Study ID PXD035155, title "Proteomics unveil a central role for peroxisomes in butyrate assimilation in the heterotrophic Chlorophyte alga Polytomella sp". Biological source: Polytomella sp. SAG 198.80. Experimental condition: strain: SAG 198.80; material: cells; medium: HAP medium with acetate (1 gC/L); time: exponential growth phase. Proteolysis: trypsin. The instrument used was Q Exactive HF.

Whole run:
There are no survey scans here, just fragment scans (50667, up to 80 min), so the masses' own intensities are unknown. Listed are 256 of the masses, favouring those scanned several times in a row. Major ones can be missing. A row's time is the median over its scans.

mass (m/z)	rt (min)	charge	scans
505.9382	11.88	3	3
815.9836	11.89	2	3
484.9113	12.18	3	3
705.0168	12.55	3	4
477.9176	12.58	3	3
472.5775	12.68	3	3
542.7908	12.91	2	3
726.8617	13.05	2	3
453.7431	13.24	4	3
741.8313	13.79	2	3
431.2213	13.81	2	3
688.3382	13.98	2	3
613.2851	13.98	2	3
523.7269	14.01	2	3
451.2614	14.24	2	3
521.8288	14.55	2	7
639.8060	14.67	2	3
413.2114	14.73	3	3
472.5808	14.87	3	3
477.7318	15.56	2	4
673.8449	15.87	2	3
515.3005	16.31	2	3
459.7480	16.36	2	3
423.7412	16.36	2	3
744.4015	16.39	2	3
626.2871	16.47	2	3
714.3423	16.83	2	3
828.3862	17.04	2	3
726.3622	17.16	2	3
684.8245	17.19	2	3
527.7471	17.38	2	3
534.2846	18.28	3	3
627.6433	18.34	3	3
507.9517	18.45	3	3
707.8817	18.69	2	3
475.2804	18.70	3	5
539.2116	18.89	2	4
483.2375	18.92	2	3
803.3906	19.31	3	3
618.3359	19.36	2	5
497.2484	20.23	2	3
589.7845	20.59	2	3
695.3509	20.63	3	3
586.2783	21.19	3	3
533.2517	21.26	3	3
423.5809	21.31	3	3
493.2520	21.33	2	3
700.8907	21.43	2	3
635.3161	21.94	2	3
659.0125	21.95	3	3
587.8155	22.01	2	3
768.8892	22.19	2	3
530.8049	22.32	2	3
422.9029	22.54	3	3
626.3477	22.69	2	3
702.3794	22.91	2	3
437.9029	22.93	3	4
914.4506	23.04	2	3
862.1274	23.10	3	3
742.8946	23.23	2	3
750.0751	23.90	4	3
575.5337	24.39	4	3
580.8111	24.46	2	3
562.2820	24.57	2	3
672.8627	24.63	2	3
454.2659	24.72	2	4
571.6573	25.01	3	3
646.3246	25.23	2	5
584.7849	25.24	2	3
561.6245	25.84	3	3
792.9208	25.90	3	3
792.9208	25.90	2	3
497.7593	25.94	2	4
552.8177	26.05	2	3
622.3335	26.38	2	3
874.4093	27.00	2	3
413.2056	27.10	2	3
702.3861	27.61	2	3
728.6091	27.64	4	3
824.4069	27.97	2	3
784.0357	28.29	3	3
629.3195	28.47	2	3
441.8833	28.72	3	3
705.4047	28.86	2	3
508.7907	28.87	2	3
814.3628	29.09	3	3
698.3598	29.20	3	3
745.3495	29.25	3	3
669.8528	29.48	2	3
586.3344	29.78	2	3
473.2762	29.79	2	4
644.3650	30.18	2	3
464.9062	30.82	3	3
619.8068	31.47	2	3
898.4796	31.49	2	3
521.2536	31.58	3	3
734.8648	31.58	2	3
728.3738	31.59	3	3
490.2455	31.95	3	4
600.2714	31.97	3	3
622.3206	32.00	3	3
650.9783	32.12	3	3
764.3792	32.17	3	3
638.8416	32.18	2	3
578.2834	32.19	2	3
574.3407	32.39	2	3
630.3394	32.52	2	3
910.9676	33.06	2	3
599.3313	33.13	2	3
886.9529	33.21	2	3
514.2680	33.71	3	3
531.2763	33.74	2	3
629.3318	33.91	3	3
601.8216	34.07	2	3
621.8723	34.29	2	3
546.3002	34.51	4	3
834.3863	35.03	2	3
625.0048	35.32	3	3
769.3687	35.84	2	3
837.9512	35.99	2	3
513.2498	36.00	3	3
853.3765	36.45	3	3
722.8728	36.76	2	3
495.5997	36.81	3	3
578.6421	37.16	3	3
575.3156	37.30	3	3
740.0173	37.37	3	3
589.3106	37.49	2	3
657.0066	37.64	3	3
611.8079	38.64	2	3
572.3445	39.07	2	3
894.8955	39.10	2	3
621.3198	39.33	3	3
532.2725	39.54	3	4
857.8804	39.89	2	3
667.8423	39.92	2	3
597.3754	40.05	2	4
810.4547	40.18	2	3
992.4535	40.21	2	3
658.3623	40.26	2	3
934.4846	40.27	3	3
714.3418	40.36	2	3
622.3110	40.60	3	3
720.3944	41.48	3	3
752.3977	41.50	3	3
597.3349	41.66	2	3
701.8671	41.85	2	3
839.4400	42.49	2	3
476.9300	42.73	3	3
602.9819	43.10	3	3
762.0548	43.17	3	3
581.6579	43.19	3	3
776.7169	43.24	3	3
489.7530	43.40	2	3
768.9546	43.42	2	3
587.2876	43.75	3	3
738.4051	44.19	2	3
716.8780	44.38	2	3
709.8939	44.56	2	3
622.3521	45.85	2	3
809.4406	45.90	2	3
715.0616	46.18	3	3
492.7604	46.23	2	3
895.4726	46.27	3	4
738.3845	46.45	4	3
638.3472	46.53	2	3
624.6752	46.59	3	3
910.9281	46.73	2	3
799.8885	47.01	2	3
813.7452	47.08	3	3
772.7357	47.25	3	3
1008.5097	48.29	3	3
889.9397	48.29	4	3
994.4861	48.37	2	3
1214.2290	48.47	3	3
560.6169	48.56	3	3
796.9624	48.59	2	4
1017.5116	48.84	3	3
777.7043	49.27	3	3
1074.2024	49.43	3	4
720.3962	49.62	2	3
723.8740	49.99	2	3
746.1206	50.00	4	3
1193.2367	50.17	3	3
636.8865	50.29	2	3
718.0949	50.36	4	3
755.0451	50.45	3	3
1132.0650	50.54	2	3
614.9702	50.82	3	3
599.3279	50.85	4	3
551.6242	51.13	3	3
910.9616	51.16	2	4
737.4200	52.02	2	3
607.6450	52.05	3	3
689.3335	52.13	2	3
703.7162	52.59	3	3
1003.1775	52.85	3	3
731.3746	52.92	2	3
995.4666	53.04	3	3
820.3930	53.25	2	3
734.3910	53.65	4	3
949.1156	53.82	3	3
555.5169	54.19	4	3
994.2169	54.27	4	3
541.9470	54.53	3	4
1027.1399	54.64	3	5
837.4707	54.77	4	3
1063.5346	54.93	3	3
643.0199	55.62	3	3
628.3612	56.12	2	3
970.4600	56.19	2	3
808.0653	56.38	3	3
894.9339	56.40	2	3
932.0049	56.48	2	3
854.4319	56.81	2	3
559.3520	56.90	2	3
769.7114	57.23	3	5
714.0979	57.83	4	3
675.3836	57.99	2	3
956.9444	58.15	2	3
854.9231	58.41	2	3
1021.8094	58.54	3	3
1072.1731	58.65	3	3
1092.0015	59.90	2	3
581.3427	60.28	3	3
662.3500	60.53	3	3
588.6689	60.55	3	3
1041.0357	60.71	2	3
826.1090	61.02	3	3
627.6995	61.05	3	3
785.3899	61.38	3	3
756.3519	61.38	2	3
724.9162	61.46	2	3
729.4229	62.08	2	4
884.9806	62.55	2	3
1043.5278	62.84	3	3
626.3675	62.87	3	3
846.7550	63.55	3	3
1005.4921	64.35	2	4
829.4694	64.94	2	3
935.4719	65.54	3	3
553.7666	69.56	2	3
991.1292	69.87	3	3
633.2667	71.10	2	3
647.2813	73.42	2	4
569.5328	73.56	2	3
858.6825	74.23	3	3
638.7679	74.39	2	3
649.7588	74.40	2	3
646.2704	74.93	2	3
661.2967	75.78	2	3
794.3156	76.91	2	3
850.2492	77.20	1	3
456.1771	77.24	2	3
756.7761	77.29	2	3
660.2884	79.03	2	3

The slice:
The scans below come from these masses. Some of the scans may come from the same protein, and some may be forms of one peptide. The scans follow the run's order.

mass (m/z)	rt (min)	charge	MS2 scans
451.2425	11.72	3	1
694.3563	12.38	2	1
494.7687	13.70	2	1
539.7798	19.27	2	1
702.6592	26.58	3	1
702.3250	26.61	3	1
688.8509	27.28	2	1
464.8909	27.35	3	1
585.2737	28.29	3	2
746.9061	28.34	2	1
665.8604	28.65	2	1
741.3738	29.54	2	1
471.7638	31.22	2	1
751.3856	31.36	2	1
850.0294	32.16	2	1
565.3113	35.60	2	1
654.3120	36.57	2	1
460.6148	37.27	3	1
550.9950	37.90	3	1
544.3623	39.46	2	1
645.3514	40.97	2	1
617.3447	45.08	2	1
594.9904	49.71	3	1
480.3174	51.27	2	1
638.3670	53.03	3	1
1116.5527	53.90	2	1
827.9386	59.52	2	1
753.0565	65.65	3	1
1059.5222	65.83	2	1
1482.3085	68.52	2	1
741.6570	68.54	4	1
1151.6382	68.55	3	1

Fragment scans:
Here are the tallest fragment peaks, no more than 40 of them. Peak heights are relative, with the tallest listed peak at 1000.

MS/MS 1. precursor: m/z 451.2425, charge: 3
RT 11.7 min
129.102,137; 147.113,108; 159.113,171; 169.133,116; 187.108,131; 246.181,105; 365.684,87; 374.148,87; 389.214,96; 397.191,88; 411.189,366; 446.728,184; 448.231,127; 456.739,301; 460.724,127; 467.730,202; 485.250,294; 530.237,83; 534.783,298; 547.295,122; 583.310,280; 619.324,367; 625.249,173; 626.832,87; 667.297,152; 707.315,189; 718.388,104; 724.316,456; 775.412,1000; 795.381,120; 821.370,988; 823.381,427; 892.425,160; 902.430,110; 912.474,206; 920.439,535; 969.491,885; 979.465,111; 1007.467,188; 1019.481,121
Peak annotations: 147.113 y1 | 246.181 y2 | 619.324 y5 | 718.388 y6 | 775.412 y7 | 912.474 y8 | 456.739 y8²⁺ | 969.491 y9 | 485.250 y9²⁺ | 534.783 y10²⁺ | 583.310 y11²⁺ | 626.832 y12²⁺ | 187.108 b2 | 1007.467 b10 | 129.102 y1-H2O | 159.113 a2 | 374.148 int VC[+57.0215]N | 448.231 int PVGHG | 547.295 int PVGHGV
Peptide matches:
1. VSPVGHGVC[+57.0215]NVVK | 99%
Source protein: Plastid triose phosphate/phosphate translocator (A6XGR6, Polytomella parva)

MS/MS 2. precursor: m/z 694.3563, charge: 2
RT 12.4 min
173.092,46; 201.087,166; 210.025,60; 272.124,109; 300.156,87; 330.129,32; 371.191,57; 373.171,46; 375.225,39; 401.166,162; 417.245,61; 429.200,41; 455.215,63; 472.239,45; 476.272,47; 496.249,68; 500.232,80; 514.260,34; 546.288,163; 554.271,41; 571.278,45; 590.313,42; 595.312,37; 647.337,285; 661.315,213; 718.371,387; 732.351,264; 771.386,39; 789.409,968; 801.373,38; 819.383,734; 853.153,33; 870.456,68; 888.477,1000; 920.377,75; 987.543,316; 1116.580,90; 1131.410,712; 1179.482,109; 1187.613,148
Peak annotations: 417.245 y4 | 888.477 y9 | 1187.613 y12 | 201.087 b2 | 300.156 b3 | 371.191 b4 | 500.232 b5 | 571.278 b6 | 870.456 y9-H2O | 173.092 a2 | 472.239 a5 | 272.124 int AEA | 429.200 int EVAE
Peptide matches:
1. AEVAEAALESAAQK | 55%
Source protein: Uncharacterized protein (PPAR00522_LOCUS13884, A0A7S0V6N5, Polytomella parva), if the peptide is right

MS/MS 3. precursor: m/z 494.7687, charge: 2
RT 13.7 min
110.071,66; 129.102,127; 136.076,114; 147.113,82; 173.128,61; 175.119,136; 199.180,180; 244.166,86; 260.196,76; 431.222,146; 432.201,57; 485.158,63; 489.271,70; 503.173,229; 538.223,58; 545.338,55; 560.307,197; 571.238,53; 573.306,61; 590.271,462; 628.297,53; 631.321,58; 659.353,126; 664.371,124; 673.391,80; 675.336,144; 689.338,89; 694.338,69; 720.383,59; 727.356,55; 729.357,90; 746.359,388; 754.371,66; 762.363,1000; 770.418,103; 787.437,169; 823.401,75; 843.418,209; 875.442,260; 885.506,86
Peak annotations: 147.113 y1 | 260.196 y2 | 489.271 y4 | 560.307 y5 | 675.336 y6 | 762.363 y7 | 875.442 y8 | 129.102 y1-H2O | 199.180 a2
Peptide matches:
1. LLSDANDIK | 99%
Source protein: Coiled-coil domain-containing protein 47 (PPAR00522_LOCUS17295, A0A7S0VAS8, Polytomella parva)

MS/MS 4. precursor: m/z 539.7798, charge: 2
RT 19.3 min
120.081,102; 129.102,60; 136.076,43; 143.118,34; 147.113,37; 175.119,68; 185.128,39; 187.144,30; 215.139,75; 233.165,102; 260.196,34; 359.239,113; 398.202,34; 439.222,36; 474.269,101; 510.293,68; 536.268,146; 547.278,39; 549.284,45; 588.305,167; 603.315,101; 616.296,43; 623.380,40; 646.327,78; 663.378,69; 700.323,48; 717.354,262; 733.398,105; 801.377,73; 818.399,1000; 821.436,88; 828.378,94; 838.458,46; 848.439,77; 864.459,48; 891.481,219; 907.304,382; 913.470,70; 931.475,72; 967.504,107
Peak annotations: 175.119 y1 | 359.239 y3 | 474.269 y4 | 603.315 y5 | 717.354 y6 | 818.399 y7 | 931.475 y8 | 700.323 y6-NH3 | 801.377 y7-NH3 | 913.470 y8-H2O | 233.165 a2 | 185.128 int LA | 187.144 int LT-CO | 215.139 int LT | 120.081 immonium F
Peptide matches:
1. FLTNEDLAR | 99%
Source protein: Uncharacterized protein (PPAR00522_LOCUS9424, A0A7S0YCR5, Polytomella parva)

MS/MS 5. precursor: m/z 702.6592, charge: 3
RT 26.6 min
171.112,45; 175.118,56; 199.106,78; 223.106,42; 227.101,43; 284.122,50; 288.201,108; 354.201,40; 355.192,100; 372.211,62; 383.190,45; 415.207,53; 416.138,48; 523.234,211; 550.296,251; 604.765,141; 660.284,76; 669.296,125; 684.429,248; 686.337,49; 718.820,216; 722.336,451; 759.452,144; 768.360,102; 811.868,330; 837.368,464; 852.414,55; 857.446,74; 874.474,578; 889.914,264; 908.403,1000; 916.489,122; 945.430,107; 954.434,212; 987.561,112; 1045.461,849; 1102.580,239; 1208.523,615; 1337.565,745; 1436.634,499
Peak annotations: -
Peptide matches: not identified

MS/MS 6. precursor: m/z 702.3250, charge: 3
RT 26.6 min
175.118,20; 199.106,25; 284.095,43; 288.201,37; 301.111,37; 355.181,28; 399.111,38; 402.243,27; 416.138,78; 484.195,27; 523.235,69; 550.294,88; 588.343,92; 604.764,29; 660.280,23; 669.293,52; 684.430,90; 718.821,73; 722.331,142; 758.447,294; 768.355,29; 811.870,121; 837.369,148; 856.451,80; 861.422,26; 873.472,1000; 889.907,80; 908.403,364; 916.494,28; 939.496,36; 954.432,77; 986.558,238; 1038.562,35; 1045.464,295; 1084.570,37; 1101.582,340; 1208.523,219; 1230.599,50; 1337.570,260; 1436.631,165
Peak annotations: -
Peptide matches: no peptide assigned

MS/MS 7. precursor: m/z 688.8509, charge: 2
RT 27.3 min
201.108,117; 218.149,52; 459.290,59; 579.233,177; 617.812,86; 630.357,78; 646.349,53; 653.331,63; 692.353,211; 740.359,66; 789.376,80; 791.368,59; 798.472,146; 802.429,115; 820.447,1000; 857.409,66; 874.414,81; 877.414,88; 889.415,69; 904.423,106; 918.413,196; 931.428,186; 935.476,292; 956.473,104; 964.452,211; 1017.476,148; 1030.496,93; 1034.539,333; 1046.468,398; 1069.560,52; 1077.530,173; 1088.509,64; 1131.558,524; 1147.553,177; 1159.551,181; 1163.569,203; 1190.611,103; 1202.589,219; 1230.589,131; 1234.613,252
Peak annotations: 218.149 y2 | 459.290 y5 | 798.472 y8 | 935.476 y9 | 1034.539 y10 | 1163.569 y11 | 1234.613 y12 | 617.812 y12²⁺ | 653.331 y13²⁺ | 579.233 b6 | 789.376 b8 | 918.413 b9 | 1046.468 b11 | 1159.551 b12 | 1230.589 b13 | 1131.558 a12 | 1202.589 a13
Peptide matches:
1. AAAEVDPLEAGLAK with a sodium ion in place of a proton (+21.982 Da); the site is not settled | 90%
Source protein: Plastid triose phosphate/phosphate translocator (A6XGR6, Polytomella parva)

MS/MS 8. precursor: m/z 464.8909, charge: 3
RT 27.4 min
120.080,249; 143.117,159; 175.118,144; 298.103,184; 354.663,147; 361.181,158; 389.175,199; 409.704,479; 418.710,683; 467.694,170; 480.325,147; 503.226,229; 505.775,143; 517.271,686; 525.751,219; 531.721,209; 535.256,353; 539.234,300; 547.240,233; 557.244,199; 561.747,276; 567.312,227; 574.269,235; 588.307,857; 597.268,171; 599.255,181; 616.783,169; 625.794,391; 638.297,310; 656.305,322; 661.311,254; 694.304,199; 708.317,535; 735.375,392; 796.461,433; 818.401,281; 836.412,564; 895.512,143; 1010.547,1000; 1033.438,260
Peak annotations: -
Peptide matches: no confident match

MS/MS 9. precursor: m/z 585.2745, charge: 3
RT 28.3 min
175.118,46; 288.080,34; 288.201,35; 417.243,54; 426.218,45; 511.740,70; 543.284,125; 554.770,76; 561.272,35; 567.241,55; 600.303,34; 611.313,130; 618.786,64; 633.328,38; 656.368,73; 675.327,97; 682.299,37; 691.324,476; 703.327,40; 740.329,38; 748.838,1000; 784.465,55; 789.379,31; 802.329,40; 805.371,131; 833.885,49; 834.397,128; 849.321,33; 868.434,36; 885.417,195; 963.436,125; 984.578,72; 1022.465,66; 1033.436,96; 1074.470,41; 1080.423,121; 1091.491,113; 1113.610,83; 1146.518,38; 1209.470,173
Peak annotations: 175.118 y1 | 288.201 y2 | 417.243 y3 | 426.218 y6²⁺ | 554.770 y8²⁺ | 611.313 y9²⁺ | 691.324 y10²⁺ | 748.838 y11²⁺ | 805.371 y12²⁺ | 833.885 y13²⁺ | 834.397 y6-NH3 | 963.436 y7-NH3 | 1091.491 y8-NH3 | 740.329 y11-NH3²⁺
Peptide matches:
1. SGIDC[+57.0215]LQEYRDELR | 99%
Source protein: Golgi apparatus protein 1 (PPAR00522_LOCUS16388, A0A7S0YM23, Polytomella parva)

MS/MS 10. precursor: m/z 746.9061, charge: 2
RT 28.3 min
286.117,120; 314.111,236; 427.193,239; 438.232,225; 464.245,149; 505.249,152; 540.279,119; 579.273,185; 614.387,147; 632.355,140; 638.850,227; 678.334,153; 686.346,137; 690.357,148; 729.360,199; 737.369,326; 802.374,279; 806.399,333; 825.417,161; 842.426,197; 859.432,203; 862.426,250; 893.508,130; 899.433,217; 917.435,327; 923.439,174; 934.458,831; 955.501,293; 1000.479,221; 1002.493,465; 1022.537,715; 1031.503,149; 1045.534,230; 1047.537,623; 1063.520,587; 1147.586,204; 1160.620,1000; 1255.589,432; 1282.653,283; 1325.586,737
Peak annotations: 438.232 y4 | 893.508 y8 | 1022.537 y9 | 632.355 y11²⁺ | 842.426 b7 | 955.501 b8
Peptide matches:
1. IDLQEDKLVFSGK with an M+1 precursor | 85%
Source protein: CS domain-containing protein (PPAR00522_LOCUS16429, A0A7S0VIB2, Polytomella parva)

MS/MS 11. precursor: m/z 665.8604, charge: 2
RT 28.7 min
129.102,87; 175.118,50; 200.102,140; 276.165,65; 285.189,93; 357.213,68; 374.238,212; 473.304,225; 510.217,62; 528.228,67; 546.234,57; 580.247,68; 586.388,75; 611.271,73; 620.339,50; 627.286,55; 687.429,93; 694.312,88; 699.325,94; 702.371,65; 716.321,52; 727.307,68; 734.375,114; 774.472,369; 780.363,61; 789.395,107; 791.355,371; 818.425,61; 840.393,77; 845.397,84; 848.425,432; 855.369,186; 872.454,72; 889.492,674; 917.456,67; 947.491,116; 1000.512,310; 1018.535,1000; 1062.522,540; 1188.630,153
Peak annotations: 374.238 y3 | 473.304 y4 | 586.388 y5 | 687.429 y6 | 774.472 y7 | 889.492 y8 | 1018.535 y9 | 1188.630 y11 | 200.102 b3 | 129.102 y1-H2O | 357.213 y3-NH3
Peptide matches:
1. AAGLEDSTLVNLK | 99%
Source protein: Golgi apparatus protein 1 (PPAR00522_LOCUS16388, A0A7S0YM23, Polytomella parva)

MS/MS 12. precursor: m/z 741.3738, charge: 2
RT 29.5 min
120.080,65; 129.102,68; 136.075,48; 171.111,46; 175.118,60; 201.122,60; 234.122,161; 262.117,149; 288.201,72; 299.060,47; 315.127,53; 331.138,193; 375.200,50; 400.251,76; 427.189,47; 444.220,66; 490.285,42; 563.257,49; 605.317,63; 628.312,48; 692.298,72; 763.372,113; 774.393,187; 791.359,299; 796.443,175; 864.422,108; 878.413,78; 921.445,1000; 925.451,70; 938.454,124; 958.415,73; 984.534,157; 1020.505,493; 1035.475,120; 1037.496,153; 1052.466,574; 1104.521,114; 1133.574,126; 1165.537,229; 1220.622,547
Peak annotations: 490.285 y4 | 605.317 y5 | 763.372 y7 | 864.422 y8 | 921.445 y9 | 1020.505 y10 | 1133.574 y11 | 1220.622 y12 | 262.117 b2 | 129.102 y1-H2O | 331.138 b3-H2O | 444.220 b4-H2O | 234.122 a2 | 201.122 int SL | 120.080 immonium F
Peptide matches:
1. NFSLVGTSADETIK | 99%
Source protein: Coiled-coil domain-containing protein 47 (PPAR00522_LOCUS17295, A0A7S0VAS8, Polytomella parva)

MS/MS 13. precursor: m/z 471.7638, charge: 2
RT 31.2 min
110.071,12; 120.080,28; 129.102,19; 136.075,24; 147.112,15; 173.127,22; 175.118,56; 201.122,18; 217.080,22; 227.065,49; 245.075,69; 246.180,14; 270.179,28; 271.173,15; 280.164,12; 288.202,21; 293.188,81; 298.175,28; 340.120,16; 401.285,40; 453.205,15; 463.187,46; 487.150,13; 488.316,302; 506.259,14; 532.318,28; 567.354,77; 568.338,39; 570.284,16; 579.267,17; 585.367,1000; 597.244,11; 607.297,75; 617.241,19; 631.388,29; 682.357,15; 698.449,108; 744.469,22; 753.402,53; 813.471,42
Peak annotations: 175.118 y1 | 288.202 y2 | 401.285 y3 | 488.316 y4 | 585.367 y5 | 293.188 y5²⁺ | 698.449 y6 | 813.471 y7 | 245.075 b2 | 271.173 y2-NH3 | 567.354 y5-H2O | 568.338 y5-NH3 | 227.065 b2-H2O | 217.080 a2 | 173.127 int SL-CO | 201.122 int SL | 280.164 int LPS-H2O | 298.175 int LPS
Peptide matches:
1. EDLPSLLR | 99%
Source protein: PUM-HD domain-containing protein (PPAR00522_LOCUS12425, A0A7S0V379, Polytomella parva)

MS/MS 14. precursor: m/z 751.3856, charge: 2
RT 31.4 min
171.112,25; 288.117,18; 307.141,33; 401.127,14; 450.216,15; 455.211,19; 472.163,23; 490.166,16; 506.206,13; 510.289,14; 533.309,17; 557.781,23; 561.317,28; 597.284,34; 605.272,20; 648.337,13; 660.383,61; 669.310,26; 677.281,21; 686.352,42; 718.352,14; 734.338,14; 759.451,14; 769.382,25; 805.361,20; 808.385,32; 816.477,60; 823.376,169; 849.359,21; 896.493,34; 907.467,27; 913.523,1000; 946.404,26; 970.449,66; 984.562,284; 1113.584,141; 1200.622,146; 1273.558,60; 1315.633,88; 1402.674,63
Peak annotations: 561.317 y4 | 660.383 y5 | 759.451 y6 | 816.477 y7 | 913.523 y8 | 984.562 y9 | 1200.622 y11 | 1402.674 y13 | 896.493 y8-NH3 | 288.117 int SEA
Peptide matches:
1. VSDSEAPGVVLC[+57.0215]LR | 99%
Source protein: Golgi apparatus protein 1 (PPAR00522_LOCUS16388, A0A7S0YM23, Polytomella parva)

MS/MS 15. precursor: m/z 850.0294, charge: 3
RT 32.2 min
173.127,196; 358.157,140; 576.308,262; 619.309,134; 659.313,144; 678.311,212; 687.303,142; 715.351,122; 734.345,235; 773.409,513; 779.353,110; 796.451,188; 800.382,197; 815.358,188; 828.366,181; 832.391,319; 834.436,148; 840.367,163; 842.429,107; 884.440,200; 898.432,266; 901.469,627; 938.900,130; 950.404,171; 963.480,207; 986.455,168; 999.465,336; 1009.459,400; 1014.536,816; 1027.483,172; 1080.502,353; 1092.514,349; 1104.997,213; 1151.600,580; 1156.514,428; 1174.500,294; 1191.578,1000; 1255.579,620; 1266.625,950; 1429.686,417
Peak annotations: 898.432 y7 | 1027.483 y8 | 1156.514 y9 | 1255.579 y10 | 734.345 y6-NH3 | 1009.459 y8-H2O | 619.309 y10-H2O²⁺ | 173.127 a2 | 828.366 prec-CH4SO³⁺
Peptide matches:
1. TVSDMDGGEGEDVVEEFKETM[+15.9949]AR with an M+1 precursor | 60%
Source protein: PUM-HD domain-containing protein (PPAR00522_LOCUS12425, A0A7S0V379, Polytomella parva), if the peptide is right

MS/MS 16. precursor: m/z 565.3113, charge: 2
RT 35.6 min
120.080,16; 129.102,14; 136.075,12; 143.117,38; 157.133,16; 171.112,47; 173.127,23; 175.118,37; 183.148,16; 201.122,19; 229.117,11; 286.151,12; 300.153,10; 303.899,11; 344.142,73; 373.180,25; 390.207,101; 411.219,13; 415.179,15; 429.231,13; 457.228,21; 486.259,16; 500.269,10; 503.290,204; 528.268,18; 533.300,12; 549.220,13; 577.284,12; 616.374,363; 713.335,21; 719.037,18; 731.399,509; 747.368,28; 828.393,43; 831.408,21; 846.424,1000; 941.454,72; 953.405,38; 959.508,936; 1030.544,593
Peak annotations: 175.118 y1 | 390.207 y3 | 503.290 y4 | 616.374 y5 | 731.399 y6 | 846.424 y7 | 959.508 y8 | 1030.544 y9 | 171.112 b2 | 286.151 y2-NH3 | 373.180 y3-NH3 | 486.259 y4-NH3 | 143.117 a2 | 173.127 int LS-CO | 201.122 int LS | 229.117 int LD | 300.153 int ALD | 344.142 int LDD | 415.179 int ALDD | 429.231 int DLLS | 457.228 int LDDL
Peptide matches:
1. VALDDLLSQR | 99%
Source protein: Golgi apparatus protein 1 (PPAR00522_LOCUS16388, A0A7S0YM23, Polytomella parva)

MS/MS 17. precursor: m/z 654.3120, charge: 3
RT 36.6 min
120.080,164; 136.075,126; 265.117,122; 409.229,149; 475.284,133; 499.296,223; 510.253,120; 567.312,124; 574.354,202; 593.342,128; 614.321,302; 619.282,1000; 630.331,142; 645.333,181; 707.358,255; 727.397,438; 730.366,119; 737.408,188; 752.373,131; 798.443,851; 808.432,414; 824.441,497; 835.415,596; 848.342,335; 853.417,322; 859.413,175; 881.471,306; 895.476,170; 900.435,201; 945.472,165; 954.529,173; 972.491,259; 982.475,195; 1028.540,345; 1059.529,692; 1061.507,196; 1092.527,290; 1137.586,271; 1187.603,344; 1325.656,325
Peak annotations: 619.282 y5 | 848.342 y7 | 510.253 b4 | 752.373 b6 | 853.417 b7 | 614.321 b10²⁺ | 835.415 b7-H2O | 982.475 b8-H2O | 120.080 immonium F
Peptide matches:
1. VIHC[+57.0215]LETFLNDPEMSR | 90%
Source protein: Golgi apparatus protein 1 (PPAR00522_LOCUS16388, A0A7S0YM23, Polytomella parva)

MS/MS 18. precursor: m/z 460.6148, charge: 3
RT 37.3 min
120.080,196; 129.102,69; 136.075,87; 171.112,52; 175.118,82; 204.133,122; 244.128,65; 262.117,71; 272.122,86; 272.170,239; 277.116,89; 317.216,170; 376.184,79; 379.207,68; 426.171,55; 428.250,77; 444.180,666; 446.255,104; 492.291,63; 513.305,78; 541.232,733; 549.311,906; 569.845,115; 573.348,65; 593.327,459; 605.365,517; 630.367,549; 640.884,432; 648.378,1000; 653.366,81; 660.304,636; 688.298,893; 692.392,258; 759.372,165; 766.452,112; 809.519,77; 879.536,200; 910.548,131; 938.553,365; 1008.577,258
Peak annotations: 175.118 y1 | 272.170 y2 | 513.305 y8²⁺ | 569.845 y9²⁺ | 605.365 y10²⁺ | 640.884 y11²⁺ | 171.112 b2 | 653.366 y5-NH3 | 766.452 y6-NH3 | 879.536 y7-NH3 | 1008.577 y8-NH3
Peptide matches:
1. VAALEIILREPR | 99%
Source protein: Uncharacterized protein (PPAR00522_LOCUS9424, A0A7S0YCR5, Polytomella parva)
Probable second peptide in the scan: DRGDPFVFELGK, charge 3, m/z 460.57; its peaks: 204.133 y2 | 317.216 y3 | 444.180 b4 | 446.255 y4 | 541.232 b5 | 593.327 y5 | 688.298 b6 | 692.392 y6

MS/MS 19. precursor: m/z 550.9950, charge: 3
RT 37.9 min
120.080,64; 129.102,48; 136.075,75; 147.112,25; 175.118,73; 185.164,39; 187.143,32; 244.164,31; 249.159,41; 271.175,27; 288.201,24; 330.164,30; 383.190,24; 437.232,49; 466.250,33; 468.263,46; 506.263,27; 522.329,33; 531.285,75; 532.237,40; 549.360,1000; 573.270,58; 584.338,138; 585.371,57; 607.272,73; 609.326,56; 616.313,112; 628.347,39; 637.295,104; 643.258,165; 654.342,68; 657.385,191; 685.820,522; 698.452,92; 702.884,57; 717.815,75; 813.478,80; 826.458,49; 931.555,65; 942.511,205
Against scan 13, the neutral mass is about 708.45 Da heavier. The peaks in common include that scan's y1, y2, y5, y6 and y7.
Peak annotations: 175.118 y1 | 288.201 y2 | 585.371 y5 | 698.452 y6 | 813.478 y7 | 942.511 y8 | 584.338 y10²⁺ | 271.175 y2-NH3 | 468.263 b9-H2O²⁺
Peptide matches:
1. LIAVSPKEDLPSLLR | 99%
Source protein: PUM-HD domain-containing protein (PPAR00522_LOCUS12425, A0A7S0V379, Polytomella parva)

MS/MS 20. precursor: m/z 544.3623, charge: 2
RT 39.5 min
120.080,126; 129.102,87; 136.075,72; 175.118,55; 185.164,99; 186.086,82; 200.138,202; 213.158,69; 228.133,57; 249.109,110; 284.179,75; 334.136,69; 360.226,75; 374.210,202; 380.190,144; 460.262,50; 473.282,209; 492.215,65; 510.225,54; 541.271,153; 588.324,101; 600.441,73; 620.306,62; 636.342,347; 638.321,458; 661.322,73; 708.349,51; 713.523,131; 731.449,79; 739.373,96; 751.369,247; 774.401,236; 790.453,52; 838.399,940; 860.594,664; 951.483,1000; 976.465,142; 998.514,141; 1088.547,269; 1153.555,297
Peak annotations: 600.441 y5 | 713.523 y6 | 860.594 y7 | 228.133 b2 | 129.102 y1-H2O | 200.138 a2 | 120.080 immonium F
Peptide matches:
1. NIFLVLIKK | 90%
Source protein: CS domain-containing protein (PPAR00522_LOCUS16429, A0A7S0VIB2, Polytomella parva)

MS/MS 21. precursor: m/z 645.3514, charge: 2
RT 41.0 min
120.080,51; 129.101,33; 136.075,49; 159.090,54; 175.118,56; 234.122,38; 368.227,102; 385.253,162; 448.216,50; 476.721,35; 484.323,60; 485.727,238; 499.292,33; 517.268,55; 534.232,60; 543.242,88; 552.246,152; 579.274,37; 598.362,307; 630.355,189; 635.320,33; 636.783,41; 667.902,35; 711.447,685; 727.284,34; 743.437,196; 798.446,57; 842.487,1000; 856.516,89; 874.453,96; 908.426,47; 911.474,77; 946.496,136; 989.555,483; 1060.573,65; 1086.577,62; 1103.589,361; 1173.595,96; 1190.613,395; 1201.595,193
Peak annotations: 175.118 y1 | 385.253 y3 | 484.323 y4 | 598.362 y5 | 711.447 y6 | 842.487 y7 | 989.555 y8 | 1103.589 y9 | 448.216 b4 | 368.227 y3-NH3 | 1086.577 y9-NH3 | 1173.595 y10-NH3 | 120.080 immonium F
Peptide matches:
1. VSNFMLNVPLR | 99%
Source protein: Golgi apparatus protein 1 (PPAR00522_LOCUS16388, A0A7S0YM23, Polytomella parva)

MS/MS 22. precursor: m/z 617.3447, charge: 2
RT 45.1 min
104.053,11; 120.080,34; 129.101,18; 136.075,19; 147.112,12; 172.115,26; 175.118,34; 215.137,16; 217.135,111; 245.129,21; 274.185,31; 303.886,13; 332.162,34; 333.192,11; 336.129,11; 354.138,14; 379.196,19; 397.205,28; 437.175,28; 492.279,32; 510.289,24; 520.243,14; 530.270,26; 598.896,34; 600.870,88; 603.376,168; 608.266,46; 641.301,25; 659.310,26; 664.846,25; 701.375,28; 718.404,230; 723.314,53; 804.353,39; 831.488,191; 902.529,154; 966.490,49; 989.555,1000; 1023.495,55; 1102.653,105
Peak annotations: 175.118 y1 | 603.376 y5 | 718.404 y6 | 831.488 y7 | 902.529 y8 | 989.555 y9 | 245.129 b2 | 332.162 b3 | 701.375 y6-NH3 | 217.135 a2 | 215.137 int TL | 104.053 immonium M
Peptide matches:
1. MLSAIDTLLTR | 99%
Source protein: Uncharacterized protein (PPAR00522_LOCUS9424, A0A7S0YCR5, Polytomella parva)

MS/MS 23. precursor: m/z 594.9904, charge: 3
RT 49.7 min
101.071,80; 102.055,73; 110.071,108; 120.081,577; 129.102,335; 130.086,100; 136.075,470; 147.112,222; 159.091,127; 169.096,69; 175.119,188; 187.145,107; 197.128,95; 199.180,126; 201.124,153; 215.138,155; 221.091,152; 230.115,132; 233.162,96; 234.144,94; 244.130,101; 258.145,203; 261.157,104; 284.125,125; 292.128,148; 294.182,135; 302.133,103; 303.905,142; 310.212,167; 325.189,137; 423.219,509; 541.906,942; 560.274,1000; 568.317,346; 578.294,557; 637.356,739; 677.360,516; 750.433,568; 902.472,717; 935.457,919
Peak annotations: 147.112 y1 | 423.219 y3 | 637.356 y5 | 750.433 y6 | 578.294 b5 | 677.360 b6 | 129.102 y1-H2O | 130.086 y1-NH3 | 258.145 y2-H2O | 560.274 b5-H2O | 187.145 int IT-CO | 197.128 int IT-H2O | 201.124 int TV | 215.138 int IT | 233.162 int LF-CO | 261.157 int LF | 101.071 immonium Q | 102.055 immonium E | 120.081 immonium F | 136.075 immonium Y
Peptide matches:
1. KNYATVQEVITLFEK | 90%
Source protein: PUM-HD domain-containing protein (PPAR00522_LOCUS12425, A0A7S0V379, Polytomella parva)

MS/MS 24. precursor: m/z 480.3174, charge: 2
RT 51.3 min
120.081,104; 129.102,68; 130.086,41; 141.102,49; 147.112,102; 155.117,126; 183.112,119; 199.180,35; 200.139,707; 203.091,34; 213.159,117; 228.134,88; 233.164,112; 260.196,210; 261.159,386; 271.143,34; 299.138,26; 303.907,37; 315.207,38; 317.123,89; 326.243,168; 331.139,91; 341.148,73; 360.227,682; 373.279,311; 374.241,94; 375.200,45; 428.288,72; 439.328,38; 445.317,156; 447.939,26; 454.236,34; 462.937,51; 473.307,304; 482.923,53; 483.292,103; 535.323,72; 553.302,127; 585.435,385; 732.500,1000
Relative to scan 20, the neutral mass is about 128.09 Da lighter. Shared peaks include scan 20's b2. Shifted by that mass: scan 20's y6 to 585.435 (y5 here), y7 to 732.500 (y6 here).
Peak annotations: 147.112 y1 | 260.196 y2 | 373.279 y3 | 585.435 y5 | 732.500 y6 | 228.134 b2 | 375.200 b3 | 129.102 y1-H2O | 130.086 y1-NH3 | 200.139 a2 | 213.159 int LV | 233.164 int IF-CO | 261.159 int IF | 326.243 int LVL | 360.227 int FLV | 374.241 int IFL | 439.328 int LVLI | 473.307 int IFLV | 120.081 immonium F
Peptide matches:
1. NIFLVLIK | 95%
Source protein: CS domain-containing protein (PPAR00522_LOCUS16429, A0A7S0VIB2, Polytomella parva)

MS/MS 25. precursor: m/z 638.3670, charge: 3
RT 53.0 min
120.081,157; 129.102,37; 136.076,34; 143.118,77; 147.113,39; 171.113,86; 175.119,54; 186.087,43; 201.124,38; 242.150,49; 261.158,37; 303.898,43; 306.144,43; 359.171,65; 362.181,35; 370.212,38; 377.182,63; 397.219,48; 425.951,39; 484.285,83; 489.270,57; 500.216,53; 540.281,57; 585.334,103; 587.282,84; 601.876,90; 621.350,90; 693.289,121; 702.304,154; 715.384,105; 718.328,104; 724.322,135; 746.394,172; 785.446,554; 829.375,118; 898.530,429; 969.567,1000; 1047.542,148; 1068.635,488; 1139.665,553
Peak annotations: 147.113 y1 | 484.285 y4 | 585.334 y5 | 785.446 y7 | 898.530 y8 | 969.567 y9 | 1068.635 y10 | 1139.665 y11 | 171.113 b2 | 242.150 b3 | 129.102 y1-H2O | 143.118 a2 | 186.087 int AN | 201.124 int IS | 306.144 int SFA | 377.182 int SFAA | 120.081 immonium F
Peptide matches:
1. VAANISFAAVAISLTHTVK | 99%
Source protein: Plastid triose phosphate/phosphate translocator (A6XGR6, Polytomella parva)

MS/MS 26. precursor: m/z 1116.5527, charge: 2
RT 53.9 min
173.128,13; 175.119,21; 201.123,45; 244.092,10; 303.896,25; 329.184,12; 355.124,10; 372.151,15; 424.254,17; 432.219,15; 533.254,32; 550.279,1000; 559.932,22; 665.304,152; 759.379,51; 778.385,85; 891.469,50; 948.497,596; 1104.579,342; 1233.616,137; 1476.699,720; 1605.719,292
Peak annotations: 175.119 y1 | 550.279 y4 | 665.304 y5 | 778.385 y6 | 891.469 y7 | 948.497 y8 | 1104.579 y10 | 1233.616 y11 | 1476.699 y14 | 1605.719 y15 | 201.123 b2 | 533.254 y4-NH3 | 424.254 b5-H2O | 173.128 a2 | 244.092 int EGG | 372.151 int GGQE
Peptide matches:
1. SLLAGGQEGGEEGVGLIDPFMR | 90%
Source protein: PUM-HD domain-containing protein (PPAR00522_LOCUS12425, A0A7S0V379, Polytomella parva)

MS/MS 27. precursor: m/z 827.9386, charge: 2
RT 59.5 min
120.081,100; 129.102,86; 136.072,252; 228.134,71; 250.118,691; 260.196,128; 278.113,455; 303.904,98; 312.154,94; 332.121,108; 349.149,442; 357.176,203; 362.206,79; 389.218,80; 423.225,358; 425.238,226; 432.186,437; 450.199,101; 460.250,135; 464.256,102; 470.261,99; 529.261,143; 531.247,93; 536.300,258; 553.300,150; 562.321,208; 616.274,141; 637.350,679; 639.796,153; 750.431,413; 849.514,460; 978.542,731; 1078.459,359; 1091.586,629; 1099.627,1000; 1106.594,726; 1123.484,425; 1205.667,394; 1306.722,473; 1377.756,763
Against scan 23, the neutral mass is about 128.09 Da lighter. The peaks in common include that scan's y3, y5 and y6. Moved by the same mass: scan 23's b5 to 450.199 (b4 here).
Peak annotations: 423.225 y3 | 536.300 y4 | 637.350 y5 | 750.431 y6 | 849.514 y7 | 978.542 y8 | 1106.594 y9 | 1205.667 y10 | 1306.722 y11 | 1377.756 y12 | 278.113 b2 | 349.149 b3 | 450.199 b4 | 129.102 y1-H2O | 332.121 b3-NH3 | 432.186 b4-H2O | 531.247 b5-H2O | 250.118 a2 | 228.134 int VQ | 357.176 int VQE | 362.206 int TLF | 470.261 int QEVI | 120.081 immonium F
Peptide matches:
1. NYATVQEVITLFEK | 99%
Source protein: PUM-HD domain-containing protein (PPAR00522_LOCUS12425, A0A7S0V379, Polytomella parva)

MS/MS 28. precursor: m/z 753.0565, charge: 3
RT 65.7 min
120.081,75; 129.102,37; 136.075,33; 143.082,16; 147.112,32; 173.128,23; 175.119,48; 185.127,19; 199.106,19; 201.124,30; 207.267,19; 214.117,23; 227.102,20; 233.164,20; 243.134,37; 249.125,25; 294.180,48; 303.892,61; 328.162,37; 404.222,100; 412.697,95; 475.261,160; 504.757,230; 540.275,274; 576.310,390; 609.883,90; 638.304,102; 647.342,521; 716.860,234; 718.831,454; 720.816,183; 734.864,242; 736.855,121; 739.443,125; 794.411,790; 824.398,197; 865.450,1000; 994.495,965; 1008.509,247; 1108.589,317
Peak annotations: 175.119 y1 | 404.222 y4 | 475.261 y5 | 576.310 y6 | 647.342 y7 | 794.411 y8 | 865.450 y9 | 994.495 y10 | 143.082 b2 | 214.117 b3 | 328.162 b4 | 824.398 b9 | 1008.509 b11 | 185.127 int LA | 243.134 int LE | 120.081 immonium F
Peptide matches:
1. AAANAVNDPLAAALEAFATASAAR | 99%
Source protein: AB hydrolase-1 domain-containing protein (PPAR00522_LOCUS13068, A0A7S0YI64, Polytomella parva)

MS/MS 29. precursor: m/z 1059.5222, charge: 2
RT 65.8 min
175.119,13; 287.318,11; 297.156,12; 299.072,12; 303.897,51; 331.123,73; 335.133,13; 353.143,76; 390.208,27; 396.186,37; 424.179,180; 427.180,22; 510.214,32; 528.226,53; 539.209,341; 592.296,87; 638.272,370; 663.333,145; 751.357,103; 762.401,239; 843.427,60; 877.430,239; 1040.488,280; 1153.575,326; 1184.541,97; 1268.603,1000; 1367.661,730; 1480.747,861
Peak annotations: 175.119 y1 | 390.208 y3 | 592.296 y5 | 663.333 y6 | 762.401 y7 | 877.430 y8 | 1040.488 y9 | 1153.575 y10 | 1268.603 y11 | 1367.661 y12 | 1480.747 y13 | 353.143 b4 | 424.179 b5 | 539.209 b6 | 638.272 b7 | 751.357 b8 | 335.133 b4-H2O | 396.186 a5 | 331.123 int SGAD
Peptide matches:
1. [-17.0265]-QPSGADVLVDLYDVATTSQR | 99%
Source protein: PUM-HD domain-containing protein (PPAR00522_LOCUS12425, A0A7S0V379, Polytomella parva)

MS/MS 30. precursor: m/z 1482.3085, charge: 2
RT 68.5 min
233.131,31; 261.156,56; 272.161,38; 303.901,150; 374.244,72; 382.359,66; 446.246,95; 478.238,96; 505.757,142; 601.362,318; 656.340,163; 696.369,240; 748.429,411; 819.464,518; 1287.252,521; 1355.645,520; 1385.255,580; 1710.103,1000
Peak annotations: 261.156 y2 | 374.244 y3 | 601.362 y5 | 748.429 y6 | 819.464 y7 | 478.238 b5 | 272.161 int TAV
Peptide matches:
1. FASTAVTLGYILFWYALNIAFNLLNK | 60%
Source protein: Plastid triose phosphate/phosphate translocator (A6XGR6, Polytomella parva), if the peptide is right

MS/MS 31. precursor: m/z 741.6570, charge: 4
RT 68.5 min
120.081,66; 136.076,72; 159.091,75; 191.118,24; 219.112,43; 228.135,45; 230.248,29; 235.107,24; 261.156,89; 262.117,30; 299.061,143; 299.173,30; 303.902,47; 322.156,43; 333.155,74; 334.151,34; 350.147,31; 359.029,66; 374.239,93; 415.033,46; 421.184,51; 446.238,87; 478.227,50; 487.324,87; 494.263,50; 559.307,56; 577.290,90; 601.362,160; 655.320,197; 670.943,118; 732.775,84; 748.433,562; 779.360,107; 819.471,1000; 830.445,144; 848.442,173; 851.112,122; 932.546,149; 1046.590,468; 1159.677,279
Peak annotations: 261.156 y2 | 374.239 y3 | 487.324 y4 | 601.362 y5 | 748.433 y6 | 819.471 y7 | 932.546 y8 | 1046.590 y9 | 1159.677 y10 | 219.112 b2 | 478.227 b5 | 577.290 b6 | 848.442 b9 | 830.445 b9-H2O | 191.118 a2 | 228.135 int LN | 235.107 int YA | 262.117 int FN | 322.156 int WY-CO | 333.155 int AFN | 334.151 int FW | 350.147 int WY | 421.184 int WYA | 446.238 int NIAF | 120.081 immonium F | 136.076 immonium Y | 159.091 immonium W
Peptide matches:
1. FASTAVTLGYILFWYALNIAFNLLNK | 99%
Source protein: Plastid triose phosphate/phosphate translocator (A6XGR6, Polytomella parva)

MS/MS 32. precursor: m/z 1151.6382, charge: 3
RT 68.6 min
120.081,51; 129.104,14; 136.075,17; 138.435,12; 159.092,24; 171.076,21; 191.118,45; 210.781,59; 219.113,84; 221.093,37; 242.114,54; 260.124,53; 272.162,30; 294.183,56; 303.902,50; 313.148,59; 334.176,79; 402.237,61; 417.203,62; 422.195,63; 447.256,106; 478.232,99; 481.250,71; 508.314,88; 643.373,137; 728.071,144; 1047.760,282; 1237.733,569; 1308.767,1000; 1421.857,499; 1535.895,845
Compared with scan 31, this peptide measures about 489.29 Da heavier. Recurring here: that scan's b2 and b5. Shifted by that mass: that scan's y6 to 1237.733 (y10 here), y7 to 1308.767 (y11 here), y8 to 1421.857 (y12 here), y9 to 1535.895 (y13 here).
Peak annotations: 294.183 y2 | 508.314 y4 | 1237.733 y10 | 1308.767 y11 | 1421.857 y12 | 1535.895 y13 | 219.113 b2 | 478.232 b5 | 129.104 y1-H2O | 191.118 a2 | 221.093 int GY | 242.114 int AST-H2O | 260.124 int AST | 272.162 int TAV | 334.176 int LGY | 120.081 immonium F | 136.075 immonium Y | 159.092 immonium W
Peptide matches:
1. FASTAVTLGYILFWYALNIAFNLLNKTIFK | 90%
Source protein: Plastid triose phosphate/phosphate translocator (A6XGR6, Polytomella parva)

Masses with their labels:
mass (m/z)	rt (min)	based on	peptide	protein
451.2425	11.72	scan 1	VSPVGHGVC[+57.0215]NVVK	Plastid triose phosphate/phosphate translocator (A6XGR6)
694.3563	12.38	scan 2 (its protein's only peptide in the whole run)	AEVAEAALESAAQK (uncertain)	Uncharacterized protein (A0A7S0V6N5), if the peptide is right (rests on one peptide)
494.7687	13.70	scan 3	LLSDANDIK	Coiled-coil domain-containing protein 47 (A0A7S0VAS8)
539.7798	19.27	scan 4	FLTNEDLAR	Uncharacterized protein (A0A7S0YCR5)
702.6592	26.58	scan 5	unknown	-
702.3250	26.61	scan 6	unknown	-
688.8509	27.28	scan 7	AAAEVDPLEAGLAK + a sodium ion in place of a proton (+21.982 Da) (site open)	Plastid triose phosphate/phosphate translocator (A6XGR6)
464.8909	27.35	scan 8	unknown	-
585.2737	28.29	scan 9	SGIDC[+57.0215]LQEYRDELR	Golgi apparatus protein 1 (A0A7S0YM23)
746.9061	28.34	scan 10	IDLQEDKLVFSGK with an M+1 precursor	CS domain-containing protein (A0A7S0VIB2)
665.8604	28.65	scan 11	AAGLEDSTLVNLK	Golgi apparatus protein 1 (A0A7S0YM23)
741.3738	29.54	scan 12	NFSLVGTSADETIK	Coiled-coil domain-containing protein 47 (A0A7S0VAS8)
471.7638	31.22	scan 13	EDLPSLLR	PUM-HD domain-containing protein (A0A7S0V379)
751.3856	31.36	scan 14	VSDSEAPGVVLC[+57.0215]LR	Golgi apparatus protein 1 (A0A7S0YM23)
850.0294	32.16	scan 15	TVSDMDGGEGEDVVEEFKETM[+15.9949]AR with an M+1 precursor (uncertain)	PUM-HD domain-containing protein (A0A7S0V379), if the peptide is right
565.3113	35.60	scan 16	VALDDLLSQR	Golgi apparatus protein 1 (A0A7S0YM23)
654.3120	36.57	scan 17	VIHC[+57.0215]LETFLNDPEMSR	Golgi apparatus protein 1 (A0A7S0YM23)
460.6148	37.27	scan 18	VAALEIILREPR	Uncharacterized protein (A0A7S0YCR5)
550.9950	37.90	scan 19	LIAVSPKEDLPSLLR	PUM-HD domain-containing protein (A0A7S0V379)
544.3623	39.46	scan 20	NIFLVLIKK	CS domain-containing protein (A0A7S0VIB2)
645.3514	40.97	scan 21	VSNFMLNVPLR	Golgi apparatus protein 1 (A0A7S0YM23)
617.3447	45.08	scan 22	MLSAIDTLLTR	Uncharacterized protein (A0A7S0YCR5)
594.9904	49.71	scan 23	KNYATVQEVITLFEK	PUM-HD domain-containing protein (A0A7S0V379)
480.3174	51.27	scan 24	NIFLVLIK	CS domain-containing protein (A0A7S0VIB2)
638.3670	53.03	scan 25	VAANISFAAVAISLTHTVK	Plastid triose phosphate/phosphate translocator (A6XGR6)
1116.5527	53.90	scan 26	SLLAGGQEGGEEGVGLIDPFMR	PUM-HD domain-containing protein (A0A7S0V379)
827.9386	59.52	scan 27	NYATVQEVITLFEK	PUM-HD domain-containing protein (A0A7S0V379)
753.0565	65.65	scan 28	AAANAVNDPLAAALEAFATASAAR	AB hydrolase-1 domain-containing protein (A0A7S0YI64)
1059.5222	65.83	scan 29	[-17.0265]-QPSGADVLVDLYDVATTSQR	PUM-HD domain-containing protein (A0A7S0V379)
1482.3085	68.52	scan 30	FASTAVTLGYILFWYALNIAFNLLNK (uncertain)	Plastid triose phosphate/phosphate translocator (A6XGR6), if the peptide is right
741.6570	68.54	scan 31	FASTAVTLGYILFWYALNIAFNLLNK	Plastid triose phosphate/phosphate translocator (A6XGR6)
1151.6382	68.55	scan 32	FASTAVTLGYILFWYALNIAFNLLNKTIFK	Plastid triose phosphate/phosphate translocator (A6XGR6)

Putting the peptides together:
- Scans 1, 7, 25, 31 and 32: 5 peptides of Plastid triose phosphate/phosphate translocator (A6XGR6, Polytomella parva). These scans cover residues 64-77, 83-112, 169-187 and 331-343 of its 387 residues. Scan 30 may belong here too.
- Scans 3 and 12: 2 peptides of Coiled-coil domain-containing protein 47 (PPAR00522_LOCUS17295, A0A7S0VAS8, Polytomella parva). These scans cover residues 137-150 and 224-232 of its 422 residues.
- Scans 4, 18 and 22: 3 peptides of Uncharacterized protein (PPAR00522_LOCUS9424, A0A7S0YCR5, Polytomella parva). These scans cover residues 39-47 and 91-113 of its 195 residues.
- Scans 9, 11, 14, 16, 17 and 21: 6 peptides of Golgi apparatus protein 1 (PPAR00522_LOCUS16388, A0A7S0YM23, Polytomella parva). These scans cover residues 129-142, 271-291, 318-331, 436-451 and 840-852 of its 908 residues.
- Scans 10, 20 and 24: 3 peptides of CS domain-containing protein (PPAR00522_LOCUS16429, A0A7S0VIB2, Polytomella parva). These scans cover residues 30-42 and 73-81 of its 174 residues.
- Scans 13, 19, 23, 26, 27 and 29: 6 peptides of PUM-HD domain-containing protein (PPAR00522_LOCUS12425, A0A7S0V379, Polytomella parva). These scans cover residues 36-50, 128-142, 154-173 and 340-361 of its 498 residues. Scan 15 may belong here too.